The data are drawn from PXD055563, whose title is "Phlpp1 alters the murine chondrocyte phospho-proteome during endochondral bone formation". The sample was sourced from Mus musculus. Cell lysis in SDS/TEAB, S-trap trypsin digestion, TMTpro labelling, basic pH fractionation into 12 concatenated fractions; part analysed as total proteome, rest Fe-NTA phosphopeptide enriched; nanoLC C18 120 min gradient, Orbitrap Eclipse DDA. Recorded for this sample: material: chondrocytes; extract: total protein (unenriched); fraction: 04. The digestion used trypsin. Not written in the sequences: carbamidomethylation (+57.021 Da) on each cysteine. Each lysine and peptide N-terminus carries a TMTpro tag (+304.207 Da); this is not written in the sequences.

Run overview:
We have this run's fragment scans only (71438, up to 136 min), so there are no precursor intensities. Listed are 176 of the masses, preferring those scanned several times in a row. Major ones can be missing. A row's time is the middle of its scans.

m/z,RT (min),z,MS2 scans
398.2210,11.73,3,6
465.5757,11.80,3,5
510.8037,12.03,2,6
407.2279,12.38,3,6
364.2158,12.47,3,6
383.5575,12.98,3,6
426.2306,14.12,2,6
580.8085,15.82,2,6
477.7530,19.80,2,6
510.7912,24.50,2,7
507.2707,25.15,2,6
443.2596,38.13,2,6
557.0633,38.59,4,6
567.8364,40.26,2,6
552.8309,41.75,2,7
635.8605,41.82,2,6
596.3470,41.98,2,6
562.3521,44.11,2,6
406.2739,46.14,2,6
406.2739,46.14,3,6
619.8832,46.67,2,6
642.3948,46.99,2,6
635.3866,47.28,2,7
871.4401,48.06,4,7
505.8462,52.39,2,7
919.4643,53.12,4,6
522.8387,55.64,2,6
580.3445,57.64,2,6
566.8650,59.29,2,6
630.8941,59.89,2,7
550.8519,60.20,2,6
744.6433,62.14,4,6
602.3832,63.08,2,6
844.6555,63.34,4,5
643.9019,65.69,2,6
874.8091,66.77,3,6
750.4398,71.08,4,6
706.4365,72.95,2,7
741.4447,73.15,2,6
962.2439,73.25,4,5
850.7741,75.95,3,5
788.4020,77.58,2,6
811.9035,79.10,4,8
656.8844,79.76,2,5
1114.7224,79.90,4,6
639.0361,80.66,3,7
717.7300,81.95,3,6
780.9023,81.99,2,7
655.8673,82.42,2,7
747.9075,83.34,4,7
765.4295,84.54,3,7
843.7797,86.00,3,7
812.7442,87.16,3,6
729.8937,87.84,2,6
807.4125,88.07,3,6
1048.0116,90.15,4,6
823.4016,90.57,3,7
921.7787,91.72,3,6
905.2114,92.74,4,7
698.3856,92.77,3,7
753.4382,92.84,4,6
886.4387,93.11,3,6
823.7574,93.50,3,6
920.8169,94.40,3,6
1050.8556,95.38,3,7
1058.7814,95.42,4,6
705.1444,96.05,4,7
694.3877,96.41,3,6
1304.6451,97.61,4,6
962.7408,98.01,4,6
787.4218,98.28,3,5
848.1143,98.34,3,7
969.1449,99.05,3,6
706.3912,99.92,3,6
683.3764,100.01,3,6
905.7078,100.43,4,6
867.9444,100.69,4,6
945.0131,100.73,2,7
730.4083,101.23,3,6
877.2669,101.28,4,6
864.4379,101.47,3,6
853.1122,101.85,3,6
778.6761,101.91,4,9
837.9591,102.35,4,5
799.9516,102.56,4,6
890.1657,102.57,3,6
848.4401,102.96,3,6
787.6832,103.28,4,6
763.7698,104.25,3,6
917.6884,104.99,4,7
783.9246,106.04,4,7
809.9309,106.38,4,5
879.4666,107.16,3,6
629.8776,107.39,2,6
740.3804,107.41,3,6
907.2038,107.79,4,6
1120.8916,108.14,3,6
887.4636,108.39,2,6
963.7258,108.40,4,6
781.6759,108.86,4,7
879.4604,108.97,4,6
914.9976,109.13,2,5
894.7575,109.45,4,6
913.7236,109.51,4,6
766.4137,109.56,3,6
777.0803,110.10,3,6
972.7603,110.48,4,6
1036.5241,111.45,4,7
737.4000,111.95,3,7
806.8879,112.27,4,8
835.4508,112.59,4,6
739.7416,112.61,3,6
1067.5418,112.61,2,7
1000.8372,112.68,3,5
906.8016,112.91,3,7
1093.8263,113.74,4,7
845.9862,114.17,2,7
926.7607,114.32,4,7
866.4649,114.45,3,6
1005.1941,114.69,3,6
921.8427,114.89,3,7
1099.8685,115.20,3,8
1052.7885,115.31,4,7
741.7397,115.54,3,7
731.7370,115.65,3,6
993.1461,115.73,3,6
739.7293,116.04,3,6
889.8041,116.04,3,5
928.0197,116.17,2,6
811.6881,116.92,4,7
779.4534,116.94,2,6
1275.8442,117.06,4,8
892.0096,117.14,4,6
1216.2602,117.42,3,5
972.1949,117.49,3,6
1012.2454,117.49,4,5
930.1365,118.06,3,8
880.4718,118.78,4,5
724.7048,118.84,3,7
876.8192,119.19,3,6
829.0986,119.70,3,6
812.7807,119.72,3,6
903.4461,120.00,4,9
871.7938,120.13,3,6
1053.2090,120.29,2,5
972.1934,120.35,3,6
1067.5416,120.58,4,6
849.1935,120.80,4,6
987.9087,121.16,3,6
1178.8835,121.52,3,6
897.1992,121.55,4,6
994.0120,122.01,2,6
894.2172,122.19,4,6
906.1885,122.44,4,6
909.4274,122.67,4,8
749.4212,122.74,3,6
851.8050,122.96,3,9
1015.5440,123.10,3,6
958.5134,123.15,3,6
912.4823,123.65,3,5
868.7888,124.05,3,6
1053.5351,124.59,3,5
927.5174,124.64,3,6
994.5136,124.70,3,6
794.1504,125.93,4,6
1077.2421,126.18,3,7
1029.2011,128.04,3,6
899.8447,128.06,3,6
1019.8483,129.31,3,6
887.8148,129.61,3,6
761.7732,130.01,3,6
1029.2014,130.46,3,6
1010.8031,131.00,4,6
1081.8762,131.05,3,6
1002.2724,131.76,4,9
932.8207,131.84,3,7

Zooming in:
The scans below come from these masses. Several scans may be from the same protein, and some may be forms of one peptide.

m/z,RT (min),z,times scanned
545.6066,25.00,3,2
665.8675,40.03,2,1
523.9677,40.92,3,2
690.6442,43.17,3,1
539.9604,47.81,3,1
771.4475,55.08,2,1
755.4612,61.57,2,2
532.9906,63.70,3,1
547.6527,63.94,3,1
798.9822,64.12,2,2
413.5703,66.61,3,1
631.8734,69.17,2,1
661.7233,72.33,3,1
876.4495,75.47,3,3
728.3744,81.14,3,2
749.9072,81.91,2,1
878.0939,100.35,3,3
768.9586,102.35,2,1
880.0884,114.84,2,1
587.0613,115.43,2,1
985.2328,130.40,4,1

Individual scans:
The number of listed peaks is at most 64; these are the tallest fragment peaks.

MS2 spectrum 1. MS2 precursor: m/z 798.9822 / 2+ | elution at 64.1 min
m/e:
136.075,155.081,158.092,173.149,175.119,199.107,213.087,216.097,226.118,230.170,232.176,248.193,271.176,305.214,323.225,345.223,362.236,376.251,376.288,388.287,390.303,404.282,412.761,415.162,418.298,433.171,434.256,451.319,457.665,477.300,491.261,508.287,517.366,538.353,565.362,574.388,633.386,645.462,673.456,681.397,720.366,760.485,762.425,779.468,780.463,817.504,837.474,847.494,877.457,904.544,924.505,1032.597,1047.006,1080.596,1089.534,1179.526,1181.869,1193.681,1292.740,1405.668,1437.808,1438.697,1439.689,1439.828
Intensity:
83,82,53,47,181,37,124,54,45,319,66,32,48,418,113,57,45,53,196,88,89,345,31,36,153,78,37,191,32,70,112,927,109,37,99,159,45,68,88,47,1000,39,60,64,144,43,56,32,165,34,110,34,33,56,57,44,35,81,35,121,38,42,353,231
Call: VLGVSGSQNK
Estimated probability: 99%
Source protein: Cytosolic phospholipase A2 (Pla2g4a, P47713)
Assignments: y1 at 451.319, y2 at 565.362, y5 at 837.474, y6 at 924.505, y8 at 1080.596, y9 at 1193.681, b1 at 404.282, b2 at 517.366, b3 at 574.388, b4 at 673.456, b5 at 760.485, b6 at 817.504, b7 at 904.544, b8 at 1032.597, a1 at 376.288, a4 at 645.462, intact tag at 305.214

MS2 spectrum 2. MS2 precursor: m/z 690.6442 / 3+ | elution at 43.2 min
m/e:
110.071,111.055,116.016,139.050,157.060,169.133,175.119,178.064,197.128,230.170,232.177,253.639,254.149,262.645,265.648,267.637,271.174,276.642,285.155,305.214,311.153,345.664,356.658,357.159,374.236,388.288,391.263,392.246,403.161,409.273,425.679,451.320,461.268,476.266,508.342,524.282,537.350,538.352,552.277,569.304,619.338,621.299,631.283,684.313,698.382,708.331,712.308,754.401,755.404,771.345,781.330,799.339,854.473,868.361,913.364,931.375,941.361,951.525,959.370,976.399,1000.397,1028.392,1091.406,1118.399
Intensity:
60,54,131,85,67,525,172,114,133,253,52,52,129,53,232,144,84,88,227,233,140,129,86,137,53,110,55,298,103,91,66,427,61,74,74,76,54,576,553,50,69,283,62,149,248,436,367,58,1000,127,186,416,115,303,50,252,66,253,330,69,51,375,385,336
Call: SCCSCCPVGCSK
Estimated probability: 99%
Source protein: Metallothionein-1 (Mt1, P02802)
Assignments: y1 at 451.320, y2 at 538.352, y3 at 698.382, y4 at 755.404, y5 at 854.473, y6 at 951.525, y6²⁺ at 476.266, b1 at 392.246, b2 at 552.277, b3 at 712.308, b4 at 799.339, b5 at 959.370, b4-H2O at 781.330, b5-H2O at 941.361, a2 at 524.282, a3 at 684.313, a4 at 771.345, a5 at 931.375, int(PV-CO) at 169.133, int(PV) at 197.128, int(PVG) at 254.149, int(CPV) at 357.159, intact tag at 305.214

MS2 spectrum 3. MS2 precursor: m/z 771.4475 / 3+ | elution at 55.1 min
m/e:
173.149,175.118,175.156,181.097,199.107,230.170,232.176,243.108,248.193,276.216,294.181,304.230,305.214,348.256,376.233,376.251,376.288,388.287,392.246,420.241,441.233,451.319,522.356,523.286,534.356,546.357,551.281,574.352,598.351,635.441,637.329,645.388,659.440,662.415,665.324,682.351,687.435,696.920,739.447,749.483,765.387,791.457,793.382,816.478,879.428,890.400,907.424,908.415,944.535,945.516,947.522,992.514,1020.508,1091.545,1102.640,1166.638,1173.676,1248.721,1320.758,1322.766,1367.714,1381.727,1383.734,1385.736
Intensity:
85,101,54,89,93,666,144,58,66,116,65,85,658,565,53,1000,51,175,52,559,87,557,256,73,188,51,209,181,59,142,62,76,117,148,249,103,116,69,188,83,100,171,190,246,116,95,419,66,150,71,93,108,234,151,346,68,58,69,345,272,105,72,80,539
Call: unassigned
Several fragments fit a peptide of similar m/z: DMNQNLAK/2 at m/z 771.43, with y1 at 451.319, y2 at 522.356, b2 at 551.281, y3 at 635.441, b3 at 665.324, y4 at 749.483, b4 at 793.382, b5 at 907.424, b6 at 1020.508, b7 at 1091.545

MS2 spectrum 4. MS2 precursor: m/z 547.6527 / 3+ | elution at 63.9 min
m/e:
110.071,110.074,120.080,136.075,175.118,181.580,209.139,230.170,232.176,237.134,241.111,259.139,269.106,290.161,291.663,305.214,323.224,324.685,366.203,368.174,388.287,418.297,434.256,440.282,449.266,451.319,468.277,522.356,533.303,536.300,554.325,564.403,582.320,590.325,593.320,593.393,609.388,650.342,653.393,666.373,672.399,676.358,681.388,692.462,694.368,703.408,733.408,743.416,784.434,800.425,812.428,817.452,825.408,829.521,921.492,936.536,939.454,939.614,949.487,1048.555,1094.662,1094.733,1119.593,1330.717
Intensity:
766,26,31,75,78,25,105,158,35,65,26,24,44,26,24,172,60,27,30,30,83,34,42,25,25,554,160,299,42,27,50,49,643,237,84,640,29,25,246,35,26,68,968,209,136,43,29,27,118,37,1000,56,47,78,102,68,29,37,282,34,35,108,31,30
Call: YNVMHVAAK
Estimated probability: 99%
Source protein: Ankyrin repeat and LEM domain-containing protein 2 (Ankle2, Q6P1H6)
Assignments: y1 at 451.319, y2 at 522.356, y3 at 593.393, y4 at 692.462, y5 at 829.521, b1 at 468.277, b2 at 582.320, b3 at 681.388, b4 at 812.428, b5 at 949.487, b6 at 1048.555, b7 at 1119.593, a1 at 440.282, a2 at 554.325, a3 at 653.393, a4 at 784.434, a5 at 921.492, int(HV-CO) at 209.139, int(HV) at 237.134, int(MH-CO) at 241.111, int(MH) at 269.106, int(VMH) at 368.174, imm(H) at 110.071, imm(Y) at 136.075, intact tag at 305.214

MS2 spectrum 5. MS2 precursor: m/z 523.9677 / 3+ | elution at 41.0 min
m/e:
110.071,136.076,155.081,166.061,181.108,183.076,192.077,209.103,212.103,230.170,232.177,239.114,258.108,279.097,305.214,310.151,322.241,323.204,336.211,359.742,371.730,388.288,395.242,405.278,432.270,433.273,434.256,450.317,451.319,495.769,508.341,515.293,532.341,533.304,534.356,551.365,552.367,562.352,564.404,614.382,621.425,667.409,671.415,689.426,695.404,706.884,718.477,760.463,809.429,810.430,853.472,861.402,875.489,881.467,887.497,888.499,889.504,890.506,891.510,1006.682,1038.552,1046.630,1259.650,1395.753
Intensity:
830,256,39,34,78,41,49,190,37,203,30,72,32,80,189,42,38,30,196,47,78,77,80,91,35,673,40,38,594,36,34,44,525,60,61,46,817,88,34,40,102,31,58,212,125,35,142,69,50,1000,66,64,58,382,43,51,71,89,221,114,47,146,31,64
Call: QVYDAHTK
Estimated probability: 99%
Source protein: Caveolin-1 (Cav1, P49817)
Assignments: y1 at 451.319, y2 at 552.367, y3 at 689.426, y4 at 760.463, y5 at 875.489, y6 at 1038.552, b1 at 433.273, b2 at 532.341, b3 at 695.404, b4 at 810.430, b5 at 881.467, y2-H2O at 534.356, y3-H2O at 671.415, y3-H2O²⁺ at 336.211, y4-H2O²⁺ at 371.730, a1 at 405.278, a3 at 667.409, a5 at 853.472, int(AH-CO) at 181.108, int(AH) at 209.103, int(HT) at 239.114, int(YD) at 279.097, int(AHT) at 310.151, imm(H) at 110.071, imm(Y) at 136.076, intact tag at 305.214

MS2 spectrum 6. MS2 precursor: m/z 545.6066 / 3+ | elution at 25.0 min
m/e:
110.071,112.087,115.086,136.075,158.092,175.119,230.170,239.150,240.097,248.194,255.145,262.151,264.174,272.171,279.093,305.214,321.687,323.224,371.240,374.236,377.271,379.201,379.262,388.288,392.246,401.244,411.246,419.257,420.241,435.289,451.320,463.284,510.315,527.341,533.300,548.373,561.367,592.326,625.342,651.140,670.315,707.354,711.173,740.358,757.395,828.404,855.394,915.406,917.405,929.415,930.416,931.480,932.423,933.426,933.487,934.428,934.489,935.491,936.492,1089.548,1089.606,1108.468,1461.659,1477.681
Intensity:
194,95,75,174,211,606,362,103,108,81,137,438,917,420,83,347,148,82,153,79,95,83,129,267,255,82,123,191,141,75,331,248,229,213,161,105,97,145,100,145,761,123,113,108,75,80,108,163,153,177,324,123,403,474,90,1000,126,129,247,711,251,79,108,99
Call: NNTEDDDVRPR
Estimated probability: 99%
Source protein: Probable ATP-dependent RNA helicase DDX10 (Ddx10, Q80Y44)
Assignments: y1 at 175.119, y2 at 272.171, y4 at 527.341, y4²⁺ at 264.174, y5²⁺ at 321.687, y6 at 757.395, y6²⁺ at 379.201, b1 at 419.257, b2 at 533.300, b7 at 1108.468, y1-NH3 at 158.092, y2-NH3 at 255.145, y3-NH3 at 411.246, y4-NH3 at 510.315, y5-NH3 at 625.342, y7-NH3 at 855.394, imm(R-NH3) at 112.087, intact tag at 305.214

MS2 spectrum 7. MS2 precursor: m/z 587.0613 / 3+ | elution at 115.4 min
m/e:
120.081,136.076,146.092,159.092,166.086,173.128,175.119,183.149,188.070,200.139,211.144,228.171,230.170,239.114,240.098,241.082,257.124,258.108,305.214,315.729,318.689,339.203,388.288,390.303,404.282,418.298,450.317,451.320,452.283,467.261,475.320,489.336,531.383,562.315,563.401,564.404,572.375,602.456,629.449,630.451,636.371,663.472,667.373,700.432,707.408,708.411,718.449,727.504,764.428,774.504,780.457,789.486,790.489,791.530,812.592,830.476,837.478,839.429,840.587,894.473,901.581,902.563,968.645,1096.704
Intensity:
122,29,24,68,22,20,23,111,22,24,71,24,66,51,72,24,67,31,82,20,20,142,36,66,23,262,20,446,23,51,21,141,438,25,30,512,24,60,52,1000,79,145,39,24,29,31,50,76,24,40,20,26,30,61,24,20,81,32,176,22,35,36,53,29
Call: ILVPIQQVLK
Estimated probability: 99%
Source protein: Heat shock 70 kDa protein 13 (Hspa13, Q8BM72)
Assignments: y1 at 451.320, y2 at 564.404, y3 at 663.472, y4 at 791.530, b1 at 418.298, b2 at 531.383, b3 at 630.451, b4 at 727.504, b5 at 840.587, b6 at 968.645, b7 at 1096.704, y4-NH3 at 774.504, y5-NH3 at 902.563, a1 at 390.303, a3 at 602.456, a5 at 812.592, int(PI-CO) at 183.149, int(PI) at 211.144, int(QQ) at 257.124, int(PIQ) at 339.203, int(PIQQ) at 467.261, intact tag at 305.214

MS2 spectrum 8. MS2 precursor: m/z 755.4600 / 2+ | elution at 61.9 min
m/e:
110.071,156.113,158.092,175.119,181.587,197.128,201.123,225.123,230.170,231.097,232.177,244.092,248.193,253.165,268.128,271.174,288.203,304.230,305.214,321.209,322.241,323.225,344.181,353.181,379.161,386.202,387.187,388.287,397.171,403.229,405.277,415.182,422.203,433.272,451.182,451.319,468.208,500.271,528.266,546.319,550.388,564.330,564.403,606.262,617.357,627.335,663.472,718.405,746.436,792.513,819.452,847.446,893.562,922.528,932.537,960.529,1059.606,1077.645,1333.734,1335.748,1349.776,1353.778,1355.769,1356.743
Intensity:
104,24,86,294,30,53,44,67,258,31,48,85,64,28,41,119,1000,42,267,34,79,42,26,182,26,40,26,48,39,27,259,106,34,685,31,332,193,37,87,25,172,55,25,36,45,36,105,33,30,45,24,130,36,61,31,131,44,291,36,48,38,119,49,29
Call: QPSTELVK
Estimated probability: 99%
Source protein: Probable ATP-dependent RNA helicase DDX10 (Ddx10, Q80Y44)
Assignments: y1 at 451.319, y2 at 550.388, y3 at 663.472, y4 at 792.513, y5 at 893.562, y7 at 1077.645, b1 at 433.272, b3 at 617.357, b4 at 718.405, b5 at 847.446, b6 at 960.529, b7 at 1059.606, a1 at 405.277, a5 at 819.452, a6 at 932.537, int(TEL) at 344.181, int(PSTE) at 415.182, int(PSTEL) at 528.266, int(PSTELV) at 627.335, intact tag at 305.214

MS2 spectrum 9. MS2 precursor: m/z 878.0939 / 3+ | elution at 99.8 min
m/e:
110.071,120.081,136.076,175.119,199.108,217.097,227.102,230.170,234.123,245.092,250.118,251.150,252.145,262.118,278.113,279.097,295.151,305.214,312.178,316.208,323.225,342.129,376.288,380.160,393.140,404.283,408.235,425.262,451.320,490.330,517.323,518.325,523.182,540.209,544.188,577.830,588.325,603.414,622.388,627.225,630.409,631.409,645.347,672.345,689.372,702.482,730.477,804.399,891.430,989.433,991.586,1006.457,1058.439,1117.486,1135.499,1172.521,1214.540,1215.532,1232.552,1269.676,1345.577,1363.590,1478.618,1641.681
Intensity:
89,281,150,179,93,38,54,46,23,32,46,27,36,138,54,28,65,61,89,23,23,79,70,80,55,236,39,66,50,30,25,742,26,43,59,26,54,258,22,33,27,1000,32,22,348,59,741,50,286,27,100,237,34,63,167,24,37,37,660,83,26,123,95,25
Call: VNIVFNYDMPEDSDTYLHR
Estimated probability: 99%
Source protein: ATP-dependent RNA helicase DDX39A (Ddx39a, Q8VDW0)
Assignments: y1 at 175.119, y2 at 312.178, y3 at 425.262, y4 at 588.325, y5 at 689.372, y6 at 804.399, y7 at 891.430, y8 at 1006.457, y9 at 1135.499, y10 at 1232.552, y11 at 1363.590, y12 at 1478.618, y13 at 1641.681, b1 at 404.283, b2 at 518.325, b3 at 631.409, b4 at 730.477, b6 at 991.586, b8 at 1269.676, y2-NH3 at 295.151, y3-NH3 at 408.235, y5-NH3 at 672.345, y8-NH3 at 989.433, y9-H2O at 1117.486, y10-H2O at 1214.540, y10-NH3 at 1215.532, y11-H2O at 1345.577, a1 at 376.288, a2 at 490.330, a3 at 603.414, a4 at 702.482, int(PE-CO) at 199.108, int(PE) at 227.102, int(FN-CO) at 234.123, int(NY-CO) at 250.118, int(LH) at 251.150, int(FN) at 262.118, int(NY) at 278.113, int(YD) at 279.097, int(PED) at 342.129, int(NYD) at 393.140, int(FNYD) at 540.209, int(PEDSD) at 544.188, imm(H) at 110.071, imm(F) at 120.081, imm(Y) at 136.076, intact tag at 305.214

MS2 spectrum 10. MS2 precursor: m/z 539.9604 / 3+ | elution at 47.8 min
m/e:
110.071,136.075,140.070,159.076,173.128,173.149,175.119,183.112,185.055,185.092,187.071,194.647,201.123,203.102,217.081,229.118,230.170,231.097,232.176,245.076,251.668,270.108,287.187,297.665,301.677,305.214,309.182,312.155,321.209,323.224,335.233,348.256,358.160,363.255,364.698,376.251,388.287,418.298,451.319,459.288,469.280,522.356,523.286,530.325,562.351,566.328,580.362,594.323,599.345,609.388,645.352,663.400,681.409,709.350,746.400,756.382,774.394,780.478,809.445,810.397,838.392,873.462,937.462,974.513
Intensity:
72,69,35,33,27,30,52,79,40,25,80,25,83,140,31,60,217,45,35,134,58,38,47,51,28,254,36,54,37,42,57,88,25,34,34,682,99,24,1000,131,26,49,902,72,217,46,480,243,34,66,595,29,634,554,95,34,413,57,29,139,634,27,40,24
Call: AM(ox)ADEVTEK
Estimated probability: 99%
Source protein: Caveolin-1 (Cav1, P49817)
Assignments: y1 at 451.319, y2 at 580.362, y3 at 681.409, y4 at 780.478, b1 at 376.251, b2 at 523.286, b3 at 594.323, b4 at 709.350, b5 at 838.392, b6 at 937.462, y2-H2O at 562.351, y3-H2O at 663.400, b2-CH4SO at 459.288, b3-CH4SO at 530.325, b4-CH4SO at 645.352, b5-CH4SO at 774.394, b6-CH4SO at 873.462, b7-CH4SO at 974.513, a1 at 348.256, a3 at 566.328, a5 at 810.397, int(AD-CO) at 159.076, int(VT-CO) at 173.128, int(VT-H2O) at 183.112, int(AD) at 187.071, int(VT) at 201.123, int(TE-CO) at 203.102, int(DE-CO) at 217.081, int(EV) at 229.118, int(TE) at 231.097, int(DE) at 245.076, intact tag at 305.214

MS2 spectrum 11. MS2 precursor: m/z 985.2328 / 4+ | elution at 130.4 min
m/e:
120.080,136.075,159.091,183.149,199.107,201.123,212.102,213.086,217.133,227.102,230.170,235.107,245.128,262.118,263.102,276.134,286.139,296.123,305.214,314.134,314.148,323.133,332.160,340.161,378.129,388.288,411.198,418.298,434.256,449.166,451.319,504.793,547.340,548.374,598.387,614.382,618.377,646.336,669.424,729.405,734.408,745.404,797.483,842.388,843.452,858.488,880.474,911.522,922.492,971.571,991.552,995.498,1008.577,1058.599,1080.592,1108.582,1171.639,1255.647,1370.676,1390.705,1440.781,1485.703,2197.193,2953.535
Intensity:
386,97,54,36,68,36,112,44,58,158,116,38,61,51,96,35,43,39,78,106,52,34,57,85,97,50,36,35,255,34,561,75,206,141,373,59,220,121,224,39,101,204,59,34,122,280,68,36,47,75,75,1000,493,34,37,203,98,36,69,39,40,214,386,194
Call: EIADFDIFDDPESPFSTFNFQYPNQAFK
Estimated probability: 99%
Source protein: Cytosolic phospholipase A2 (Pla2g4a, P47713)
Assignments: y1 at 451.319, y2 at 598.387, y3 at 669.424, y4 at 797.483, y5 at 911.522, y6 at 1008.577, y6²⁺ at 504.793, y7 at 1171.639, b1 at 434.256, b2 at 547.340, b3 at 618.377, b5 at 880.474, b6 at 995.498, b7 at 1108.582, b8 at 1255.647, b9 at 1370.676, b10 at 1485.703, y6-NH3 at 991.552, a7 at 1080.592, int(PE-CO) at 199.107, int(PN) at 212.102, int(DP) at 213.086, int(PF-CO) at 217.133, int(PE) at 227.102, int(FS) at 235.107, int(PF) at 245.128, int(FN) at 262.118, int(DF) at 263.102, int(FQ) at 276.134, int(PES-H2O) at 296.123, int(PES) at 314.134, int(NQA) at 314.148, int(SPF) at 332.160, int(PNQ) at 340.161, int(DFD) at 378.129, int(PNQA) at 411.198, int(ADFD) at 449.166, imm(F) at 120.080, imm(Y) at 136.075, intact tag at 305.214

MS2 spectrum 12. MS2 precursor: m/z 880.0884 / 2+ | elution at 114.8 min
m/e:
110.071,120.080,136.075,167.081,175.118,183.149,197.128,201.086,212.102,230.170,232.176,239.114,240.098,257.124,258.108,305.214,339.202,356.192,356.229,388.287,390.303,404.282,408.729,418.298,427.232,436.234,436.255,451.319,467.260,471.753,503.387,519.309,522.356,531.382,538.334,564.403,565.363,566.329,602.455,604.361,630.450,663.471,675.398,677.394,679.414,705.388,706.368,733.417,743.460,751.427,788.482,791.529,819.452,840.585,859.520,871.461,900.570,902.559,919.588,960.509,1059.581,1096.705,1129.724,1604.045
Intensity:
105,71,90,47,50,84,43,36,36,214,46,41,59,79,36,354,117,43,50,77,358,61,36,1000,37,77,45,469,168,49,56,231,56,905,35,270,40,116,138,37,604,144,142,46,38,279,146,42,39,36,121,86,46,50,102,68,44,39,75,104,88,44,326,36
The same neutral mass as scan 7, in a different charge state. Shared peaks include scan 7's b2, b3, b5, b7, y1, y2, y3 and y4.
Call: ILVPIQQVLK
Estimated probability: 99%
Source protein: Heat shock 70 kDa protein 13 (Hspa13, Q8BM72)
Assignments: y1 at 451.319, y2 at 564.403, y3 at 663.471, y4 at 791.529, y5 at 919.588, y7 at 1129.724, y7²⁺ at 565.363, b1 at 418.298, b2 at 531.382, b3 at 630.450, b5 at 840.585, b7 at 1096.705, y5-NH3 at 902.559, a1 at 390.303, a2 at 503.387, a3 at 602.455, int(VP) at 197.128, int(QQ) at 257.124, int(PIQ) at 339.202, int(QQV) at 356.192, int(PIQQ) at 467.260, int(PIQQV) at 566.329, int(PIQQVL) at 679.414, intact tag at 305.214

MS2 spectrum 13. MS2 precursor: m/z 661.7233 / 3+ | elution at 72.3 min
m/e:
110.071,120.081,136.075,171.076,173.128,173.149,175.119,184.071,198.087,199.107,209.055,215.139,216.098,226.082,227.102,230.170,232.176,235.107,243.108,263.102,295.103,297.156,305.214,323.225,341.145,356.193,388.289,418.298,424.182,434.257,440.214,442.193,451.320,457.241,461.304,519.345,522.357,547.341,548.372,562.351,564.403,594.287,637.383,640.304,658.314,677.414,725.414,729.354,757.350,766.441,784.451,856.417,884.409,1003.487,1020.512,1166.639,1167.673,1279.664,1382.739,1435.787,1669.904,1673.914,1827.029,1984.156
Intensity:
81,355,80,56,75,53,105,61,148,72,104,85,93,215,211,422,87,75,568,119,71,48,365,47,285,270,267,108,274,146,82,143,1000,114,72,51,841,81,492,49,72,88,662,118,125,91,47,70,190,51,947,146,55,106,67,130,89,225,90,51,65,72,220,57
Call: ECYVFKPK
Estimated probability: 99%
Source protein: Cytosolic phospholipase A2 (Pla2g4a, P47713)
Assignments: y1 at 451.320, y2 at 548.372, b1 at 434.257, b2 at 594.287, b3 at 757.350, b4 at 856.417, b5 at 1003.487, b6 at 1435.787, a3 at 729.354, imm(F) at 120.081, imm(Y) at 136.075, intact tag at 305.214

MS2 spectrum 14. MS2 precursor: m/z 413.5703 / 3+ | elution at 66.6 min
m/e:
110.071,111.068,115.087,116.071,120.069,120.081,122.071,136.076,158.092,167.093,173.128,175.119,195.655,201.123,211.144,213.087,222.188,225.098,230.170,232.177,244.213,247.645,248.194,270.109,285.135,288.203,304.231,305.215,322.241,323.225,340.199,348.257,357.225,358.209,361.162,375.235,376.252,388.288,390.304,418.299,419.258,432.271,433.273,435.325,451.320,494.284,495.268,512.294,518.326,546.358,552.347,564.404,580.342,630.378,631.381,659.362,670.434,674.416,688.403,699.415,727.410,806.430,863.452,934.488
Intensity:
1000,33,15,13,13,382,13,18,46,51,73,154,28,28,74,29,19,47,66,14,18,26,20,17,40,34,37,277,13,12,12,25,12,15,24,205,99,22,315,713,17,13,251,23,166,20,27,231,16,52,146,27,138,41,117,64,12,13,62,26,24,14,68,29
Call: AGFFHSIR
Estimated probability: 99%
Source protein: Ankyrin repeat and LEM domain-containing protein 2 (Ankle2, Q6P1H6)
Assignments: y1 at 175.119, y2 at 288.203, y3 at 375.235, y4 at 512.294, y5 at 659.362, y6 at 806.430, y7 at 863.452, b1 at 376.252, b2 at 433.273, b3 at 580.342, b4 at 727.410, y1-NH3 at 158.092, y3-H2O at 357.225, y3-NH3 at 358.209, y4-H2O at 494.284, y4-NH3 at 495.268, y4-H2O²⁺ at 247.645, a1 at 348.257, a3 at 552.347, a4 at 699.415, int(SI-CO) at 173.128, int(SI) at 201.123, int(HS) at 225.098, int(FH) at 285.135, imm(H) at 110.071, imm(F) at 120.081, intact tag at 305.215

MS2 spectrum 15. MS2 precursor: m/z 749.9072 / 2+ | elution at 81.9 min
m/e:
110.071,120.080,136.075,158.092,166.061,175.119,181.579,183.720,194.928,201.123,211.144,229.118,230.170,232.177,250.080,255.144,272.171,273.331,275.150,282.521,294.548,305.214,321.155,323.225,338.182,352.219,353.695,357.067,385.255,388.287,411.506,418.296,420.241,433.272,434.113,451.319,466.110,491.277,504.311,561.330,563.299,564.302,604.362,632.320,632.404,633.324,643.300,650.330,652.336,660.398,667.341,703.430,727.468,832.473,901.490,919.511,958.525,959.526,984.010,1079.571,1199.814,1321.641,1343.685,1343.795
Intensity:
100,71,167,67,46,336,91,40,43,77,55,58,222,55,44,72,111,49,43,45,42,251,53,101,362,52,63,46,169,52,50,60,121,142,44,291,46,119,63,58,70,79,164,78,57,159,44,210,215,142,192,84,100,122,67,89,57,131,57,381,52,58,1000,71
Call: DAIVESIEYR
Estimated probability: 99%
Source protein: Cytosolic phospholipase A2 (Pla2g4a, P47713)
Assignments: y1 at 175.119, y2 at 338.182, y5 at 667.341, y9 at 1079.571, b1 at 420.241, b2 at 491.277, b3 at 604.362, b4 at 703.430, b5 at 832.473, b6 at 919.511, y1-NH3 at 158.092, y2-NH3 at 321.155, b6-H2O at 901.490, imm(Y) at 136.075, intact tag at 305.214

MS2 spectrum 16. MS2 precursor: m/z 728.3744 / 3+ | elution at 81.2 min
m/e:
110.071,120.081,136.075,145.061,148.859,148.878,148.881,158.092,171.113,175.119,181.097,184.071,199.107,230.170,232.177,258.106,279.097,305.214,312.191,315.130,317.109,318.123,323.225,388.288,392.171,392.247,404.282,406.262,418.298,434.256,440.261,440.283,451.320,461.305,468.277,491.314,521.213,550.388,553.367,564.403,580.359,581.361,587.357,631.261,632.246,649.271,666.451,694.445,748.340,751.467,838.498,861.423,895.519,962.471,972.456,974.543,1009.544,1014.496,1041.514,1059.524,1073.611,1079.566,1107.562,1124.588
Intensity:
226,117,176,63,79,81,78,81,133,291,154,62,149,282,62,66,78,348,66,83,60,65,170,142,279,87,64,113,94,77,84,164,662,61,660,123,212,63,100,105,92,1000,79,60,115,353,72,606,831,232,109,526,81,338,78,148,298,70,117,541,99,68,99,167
Call: YLIGSGDNPTIVQEGCR
Estimated probability: 99%
Source protein: Ankyrin repeat and LEM domain-containing protein 2 (Ankle2, Q6P1H6)
Assignments: y1 at 175.119, y3 at 392.171, y4 at 521.213, y5 at 649.271, y6 at 748.340, y7 at 861.423, y8 at 962.471, y9 at 1059.524, b1 at 468.277, b2 at 581.361, b3 at 694.445, b4 at 751.467, b5 at 838.498, b6 at 895.519, b8 at 1124.588, y1-NH3 at 158.092, y2-NH3 at 318.123, y5-H2O at 631.261, y5-NH3 at 632.246, y9-H2O at 1041.514, b8-NH3 at 1107.562, a1 at 440.283, a2 at 553.367, a3 at 666.451, int(GS) at 145.061, int(IG) at 171.113, int(PT-H2O) at 181.097, int(PT) at 199.107, int(QE) at 258.106, int(PTI) at 312.191, int(QEG) at 315.130, int(GSGD) at 317.109, imm(Y) at 136.075, intact tag at 305.214

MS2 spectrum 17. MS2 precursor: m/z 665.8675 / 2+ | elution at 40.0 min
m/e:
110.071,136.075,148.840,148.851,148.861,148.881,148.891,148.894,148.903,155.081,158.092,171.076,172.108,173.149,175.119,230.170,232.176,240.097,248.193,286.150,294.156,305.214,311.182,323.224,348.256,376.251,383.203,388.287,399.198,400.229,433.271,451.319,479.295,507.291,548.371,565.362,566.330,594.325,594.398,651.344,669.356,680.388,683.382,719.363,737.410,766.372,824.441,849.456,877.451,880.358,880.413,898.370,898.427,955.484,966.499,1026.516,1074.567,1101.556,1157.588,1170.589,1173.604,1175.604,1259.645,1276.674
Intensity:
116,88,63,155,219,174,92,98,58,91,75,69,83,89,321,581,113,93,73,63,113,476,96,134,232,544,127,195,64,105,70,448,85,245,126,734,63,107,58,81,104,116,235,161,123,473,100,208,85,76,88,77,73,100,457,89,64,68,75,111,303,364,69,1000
Call: AMSGN(deam)NK
Estimated probability: 99%
Source protein: Heat shock 70 kDa protein 13 (Hspa13, Q8BM72)
Assignments: y1 at 451.319, y2 at 565.362, y3 at 680.388, y4 at 737.410, y5 at 824.441, y6 at 955.484, b1 at 376.251, b2 at 507.291, b3 at 594.325, b4 at 651.344, b5 at 766.372, b6 at 880.413, a1 at 348.256, a2 at 479.295, a3 at 566.330, intact tag at 305.214

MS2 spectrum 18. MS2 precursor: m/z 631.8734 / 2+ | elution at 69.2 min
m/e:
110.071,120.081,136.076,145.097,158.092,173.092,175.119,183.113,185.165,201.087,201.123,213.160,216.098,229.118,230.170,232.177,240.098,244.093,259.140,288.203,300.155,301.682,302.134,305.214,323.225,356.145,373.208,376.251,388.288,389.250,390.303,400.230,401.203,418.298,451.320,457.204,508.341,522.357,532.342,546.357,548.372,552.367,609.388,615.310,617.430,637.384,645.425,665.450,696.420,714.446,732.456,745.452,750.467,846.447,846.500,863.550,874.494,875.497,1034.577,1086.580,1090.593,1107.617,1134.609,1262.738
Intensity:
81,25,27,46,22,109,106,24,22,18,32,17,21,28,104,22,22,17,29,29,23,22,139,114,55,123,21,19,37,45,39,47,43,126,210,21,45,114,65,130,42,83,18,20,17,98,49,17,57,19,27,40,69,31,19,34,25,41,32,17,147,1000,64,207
Call: INVNEITR
Estimated probability: 65%
Source protein: Probable ATP-dependent RNA helicase DDX10 (Ddx10, Q80Y44), if the peptide is right
Assignments: y1 at 175.119, y3 at 389.250, b1 at 418.298, b2 at 532.342, b4 at 745.452, b5 at 874.494, y1-NH3 at 158.092, y2-NH3 at 259.140, y5-NH3 at 615.310, a1 at 390.303, a5 at 846.500, precursor at 1262.738, intact tag at 305.214

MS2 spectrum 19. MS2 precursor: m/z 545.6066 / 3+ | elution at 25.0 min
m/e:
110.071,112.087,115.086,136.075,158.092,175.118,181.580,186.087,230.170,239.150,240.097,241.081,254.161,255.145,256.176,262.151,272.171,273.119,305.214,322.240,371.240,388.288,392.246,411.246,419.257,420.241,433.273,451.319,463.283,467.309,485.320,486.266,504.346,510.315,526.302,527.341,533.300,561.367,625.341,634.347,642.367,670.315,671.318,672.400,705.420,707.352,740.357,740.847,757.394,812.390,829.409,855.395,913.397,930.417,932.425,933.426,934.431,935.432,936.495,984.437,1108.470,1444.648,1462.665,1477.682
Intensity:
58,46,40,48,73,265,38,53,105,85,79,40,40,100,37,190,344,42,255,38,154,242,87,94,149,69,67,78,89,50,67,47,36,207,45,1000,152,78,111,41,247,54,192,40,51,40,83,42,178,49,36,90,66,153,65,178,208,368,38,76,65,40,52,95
The same precursor as scan 6 and at about the same time. Shared peaks include that scan's b1, b2, b7, y1, y2, y4 and y6.
Call: NNTEDDDVRPR
Estimated probability: 99%
Source protein: Probable ATP-dependent RNA helicase DDX10 (Ddx10, Q80Y44)
Assignments: y1 at 175.118, y2 at 272.171, y4 at 527.341, y5 at 642.367, y6 at 757.394, b1 at 419.257, b2 at 533.300, b3 at 634.347, b7 at 1108.470, y1-NH3 at 158.092, y2-H2O at 254.161, y2-NH3 at 255.145, y3-NH3 at 411.246, y4-NH3 at 510.315, y5-NH3 at 625.341, y7-NH3 at 855.395, y8-NH3 at 984.437, int(VR) at 256.176, imm(R-NH3) at 112.087, intact tag at 305.214

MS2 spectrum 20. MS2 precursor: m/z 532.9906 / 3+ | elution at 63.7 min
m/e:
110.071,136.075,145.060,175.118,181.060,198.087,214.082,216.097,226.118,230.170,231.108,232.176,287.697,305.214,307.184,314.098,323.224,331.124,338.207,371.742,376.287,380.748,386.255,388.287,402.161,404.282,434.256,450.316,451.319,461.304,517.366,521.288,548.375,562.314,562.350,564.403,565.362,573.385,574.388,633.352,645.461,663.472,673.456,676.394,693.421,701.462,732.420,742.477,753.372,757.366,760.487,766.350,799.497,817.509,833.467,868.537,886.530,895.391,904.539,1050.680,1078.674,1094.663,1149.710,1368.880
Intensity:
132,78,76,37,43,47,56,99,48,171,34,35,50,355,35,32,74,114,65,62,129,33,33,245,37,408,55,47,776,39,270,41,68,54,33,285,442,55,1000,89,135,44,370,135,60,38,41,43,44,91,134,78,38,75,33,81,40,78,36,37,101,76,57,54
Same neutral mass as scan 1, at another charge and at about the same time. Shared peaks include scan 1's b2, b3, b4, b5, b6, b7, y1 and y2.
Call: VLGVSGSQNK
Estimated probability: 99%
Source protein: Cytosolic phospholipase A2 (Pla2g4a, P47713)
Assignments: y1 at 451.319, y2 at 565.362, y3 at 693.421, b1 at 404.282, b2 at 517.366, b3 at 574.388, b4 at 673.456, b5 at 760.487, b6 at 817.509, b7 at 904.539, y3-NH3 at 676.394, b5-H2O at 742.477, b6-H2O at 799.497, b7-H2O at 886.530, a1 at 376.287, a4 at 645.461, int(SG) at 145.060, int(SQ-H2O) at 198.087, int(SQ) at 216.097, intact tag at 305.214

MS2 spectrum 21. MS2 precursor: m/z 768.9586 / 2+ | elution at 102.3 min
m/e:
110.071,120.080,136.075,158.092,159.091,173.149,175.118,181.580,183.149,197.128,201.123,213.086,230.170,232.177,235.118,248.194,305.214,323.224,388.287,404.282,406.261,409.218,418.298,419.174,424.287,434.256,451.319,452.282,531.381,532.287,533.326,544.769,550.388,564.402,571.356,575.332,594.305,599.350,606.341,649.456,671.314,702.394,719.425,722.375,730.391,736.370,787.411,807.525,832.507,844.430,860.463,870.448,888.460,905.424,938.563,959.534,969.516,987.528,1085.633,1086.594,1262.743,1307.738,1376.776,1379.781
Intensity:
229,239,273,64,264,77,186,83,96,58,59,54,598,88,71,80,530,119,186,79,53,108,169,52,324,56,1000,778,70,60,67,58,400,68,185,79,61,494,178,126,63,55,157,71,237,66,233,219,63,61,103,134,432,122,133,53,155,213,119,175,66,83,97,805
Call: FFMGTVVK
Estimated probability: 99%
Source protein: Cytosolic phospholipase A2 (Pla2g4a, P47713)
Assignments: y1 at 451.319, y2 at 550.388, y3 at 649.456, y5 at 807.525, y6 at 938.563, y7 at 1085.633, b1 at 452.282, b2 at 599.350, b3 at 730.391, b4 at 787.411, b5 at 888.460, b6 at 987.528, b7 at 1086.594, b5-H2O at 870.448, b6-H2O at 969.516, a1 at 424.287, a2 at 571.356, a3 at 702.394, a5 at 860.463, a6 at 959.534, int(TV) at 201.123, imm(F) at 120.080, intact tag at 305.214

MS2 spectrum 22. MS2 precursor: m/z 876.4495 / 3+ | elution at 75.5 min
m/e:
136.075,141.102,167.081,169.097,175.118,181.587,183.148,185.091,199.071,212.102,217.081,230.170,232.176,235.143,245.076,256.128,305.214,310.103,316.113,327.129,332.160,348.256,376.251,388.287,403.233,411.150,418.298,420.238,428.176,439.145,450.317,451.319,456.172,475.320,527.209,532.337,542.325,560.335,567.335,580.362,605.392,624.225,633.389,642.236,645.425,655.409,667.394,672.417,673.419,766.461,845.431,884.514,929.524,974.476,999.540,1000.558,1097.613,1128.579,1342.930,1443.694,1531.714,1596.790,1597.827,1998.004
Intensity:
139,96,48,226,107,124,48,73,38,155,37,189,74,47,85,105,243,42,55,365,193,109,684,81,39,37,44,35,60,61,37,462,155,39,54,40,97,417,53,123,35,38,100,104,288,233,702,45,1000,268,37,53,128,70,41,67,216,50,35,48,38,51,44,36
Call: APSLPNDEADESPAYVSEK
Estimated probability: 99%
Source protein: Probable ATP-dependent RNA helicase DDX10 (Ddx10, Q80Y44)
Assignments: y1 at 451.319, y2 at 580.362, y3 at 667.394, y4 at 766.461, y5 at 929.524, y6 at 1000.558, y7 at 1097.613, b1 at 376.251, b3 at 560.335, b4 at 673.419, b6 at 884.514, b7 at 999.540, b8 at 1128.579, b11 at 1443.694, b3-H2O at 542.325, b4-H2O at 655.409, a1 at 348.256, a3 at 532.337, a4 at 645.425, int(PA-CO) at 141.102, int(PS-H2O) at 167.081, int(PA) at 169.097, int(PS) at 185.091, int(ES-H2O) at 199.071, int(PN) at 212.102, int(ES) at 217.081, int(DE) at 245.076, int(SPA) at 256.128, int(DEA) at 316.113, int(PND) at 327.129, int(PAY) at 332.160, int(PNDE) at 456.172, int(PNDEA) at 527.209, int(PNDEAD) at 642.236, imm(Y) at 136.075, intact tag at 305.214

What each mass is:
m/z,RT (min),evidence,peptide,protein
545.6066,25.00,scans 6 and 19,NNTEDDDVRPR,Ddx10
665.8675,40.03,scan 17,AMSGN(deam)NK,Hspa13
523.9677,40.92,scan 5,QVYDAHTK,Cav1
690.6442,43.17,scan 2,SCCSCCPVGCSK,Mt1
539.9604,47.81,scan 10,AM(ox)ADEVTEK,Cav1
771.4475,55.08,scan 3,unknown,-
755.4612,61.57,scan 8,QPSTELVK,Ddx10
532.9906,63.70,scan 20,VLGVSGSQNK,Pla2g4a
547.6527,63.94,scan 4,YNVMHVAAK,Ankle2
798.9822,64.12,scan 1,VLGVSGSQNK,Pla2g4a
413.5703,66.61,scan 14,AGFFHSIR,Ankle2
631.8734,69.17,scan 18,INVNEITR (uncertain),"Ddx10, if the peptide is right"
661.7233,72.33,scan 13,ECYVFKPK,Pla2g4a
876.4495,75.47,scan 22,APSLPNDEADESPAYVSEK,Ddx10
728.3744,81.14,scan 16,YLIGSGDNPTIVQEGCR,Ankle2
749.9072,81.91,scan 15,DAIVESIEYR,Pla2g4a
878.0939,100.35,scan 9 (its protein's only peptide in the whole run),VNIVFNYDMPEDSDTYLHR,Ddx39a (rests on one peptide)
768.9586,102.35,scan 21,FFMGTVVK,Pla2g4a
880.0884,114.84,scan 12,ILVPIQQVLK,Hspa13
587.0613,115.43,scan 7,ILVPIQQVLK,Hspa13
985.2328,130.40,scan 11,EIADFDIFDDPESPFSTFNFQYPNQAFK,Pla2g4a

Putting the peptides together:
- Scans 1, 11, 13, 15, 20 and 21: 5 peptides of Cytosolic phospholipase A2 (Pla2g4a, P47713). These scans cover residues 372-379, 404-413, 618-625, 663-690 and 709-718 of its 748 residues.
- Scans 4, 14 and 16: 3 peptides of Ankyrin repeat and LEM domain-containing protein 2 (Ankle2, Q6P1H6). These scans cover residues 343-368 and 554-561 of its 964 residues.
- Scans 5 and 10: 2 peptides of Caveolin-1 (Cav1, P49817). These scans cover residues 31-47 of its 178 residues.
- Scans 6, 8, 19 and 22: 3 peptides of Probable ATP-dependent RNA helicase DDX10 (Ddx10, Q80Y44). These scans cover residues 520-527, 538-556 and 829-839 of its 875 residues. Scan 18 may belong here too.
- Scans 7, 12 and 17: 2 peptides of Heat shock 70 kDa protein 13 (Hspa13, Q8BM72). These scans cover residues 247-253 and 381-390 of its 471 residues.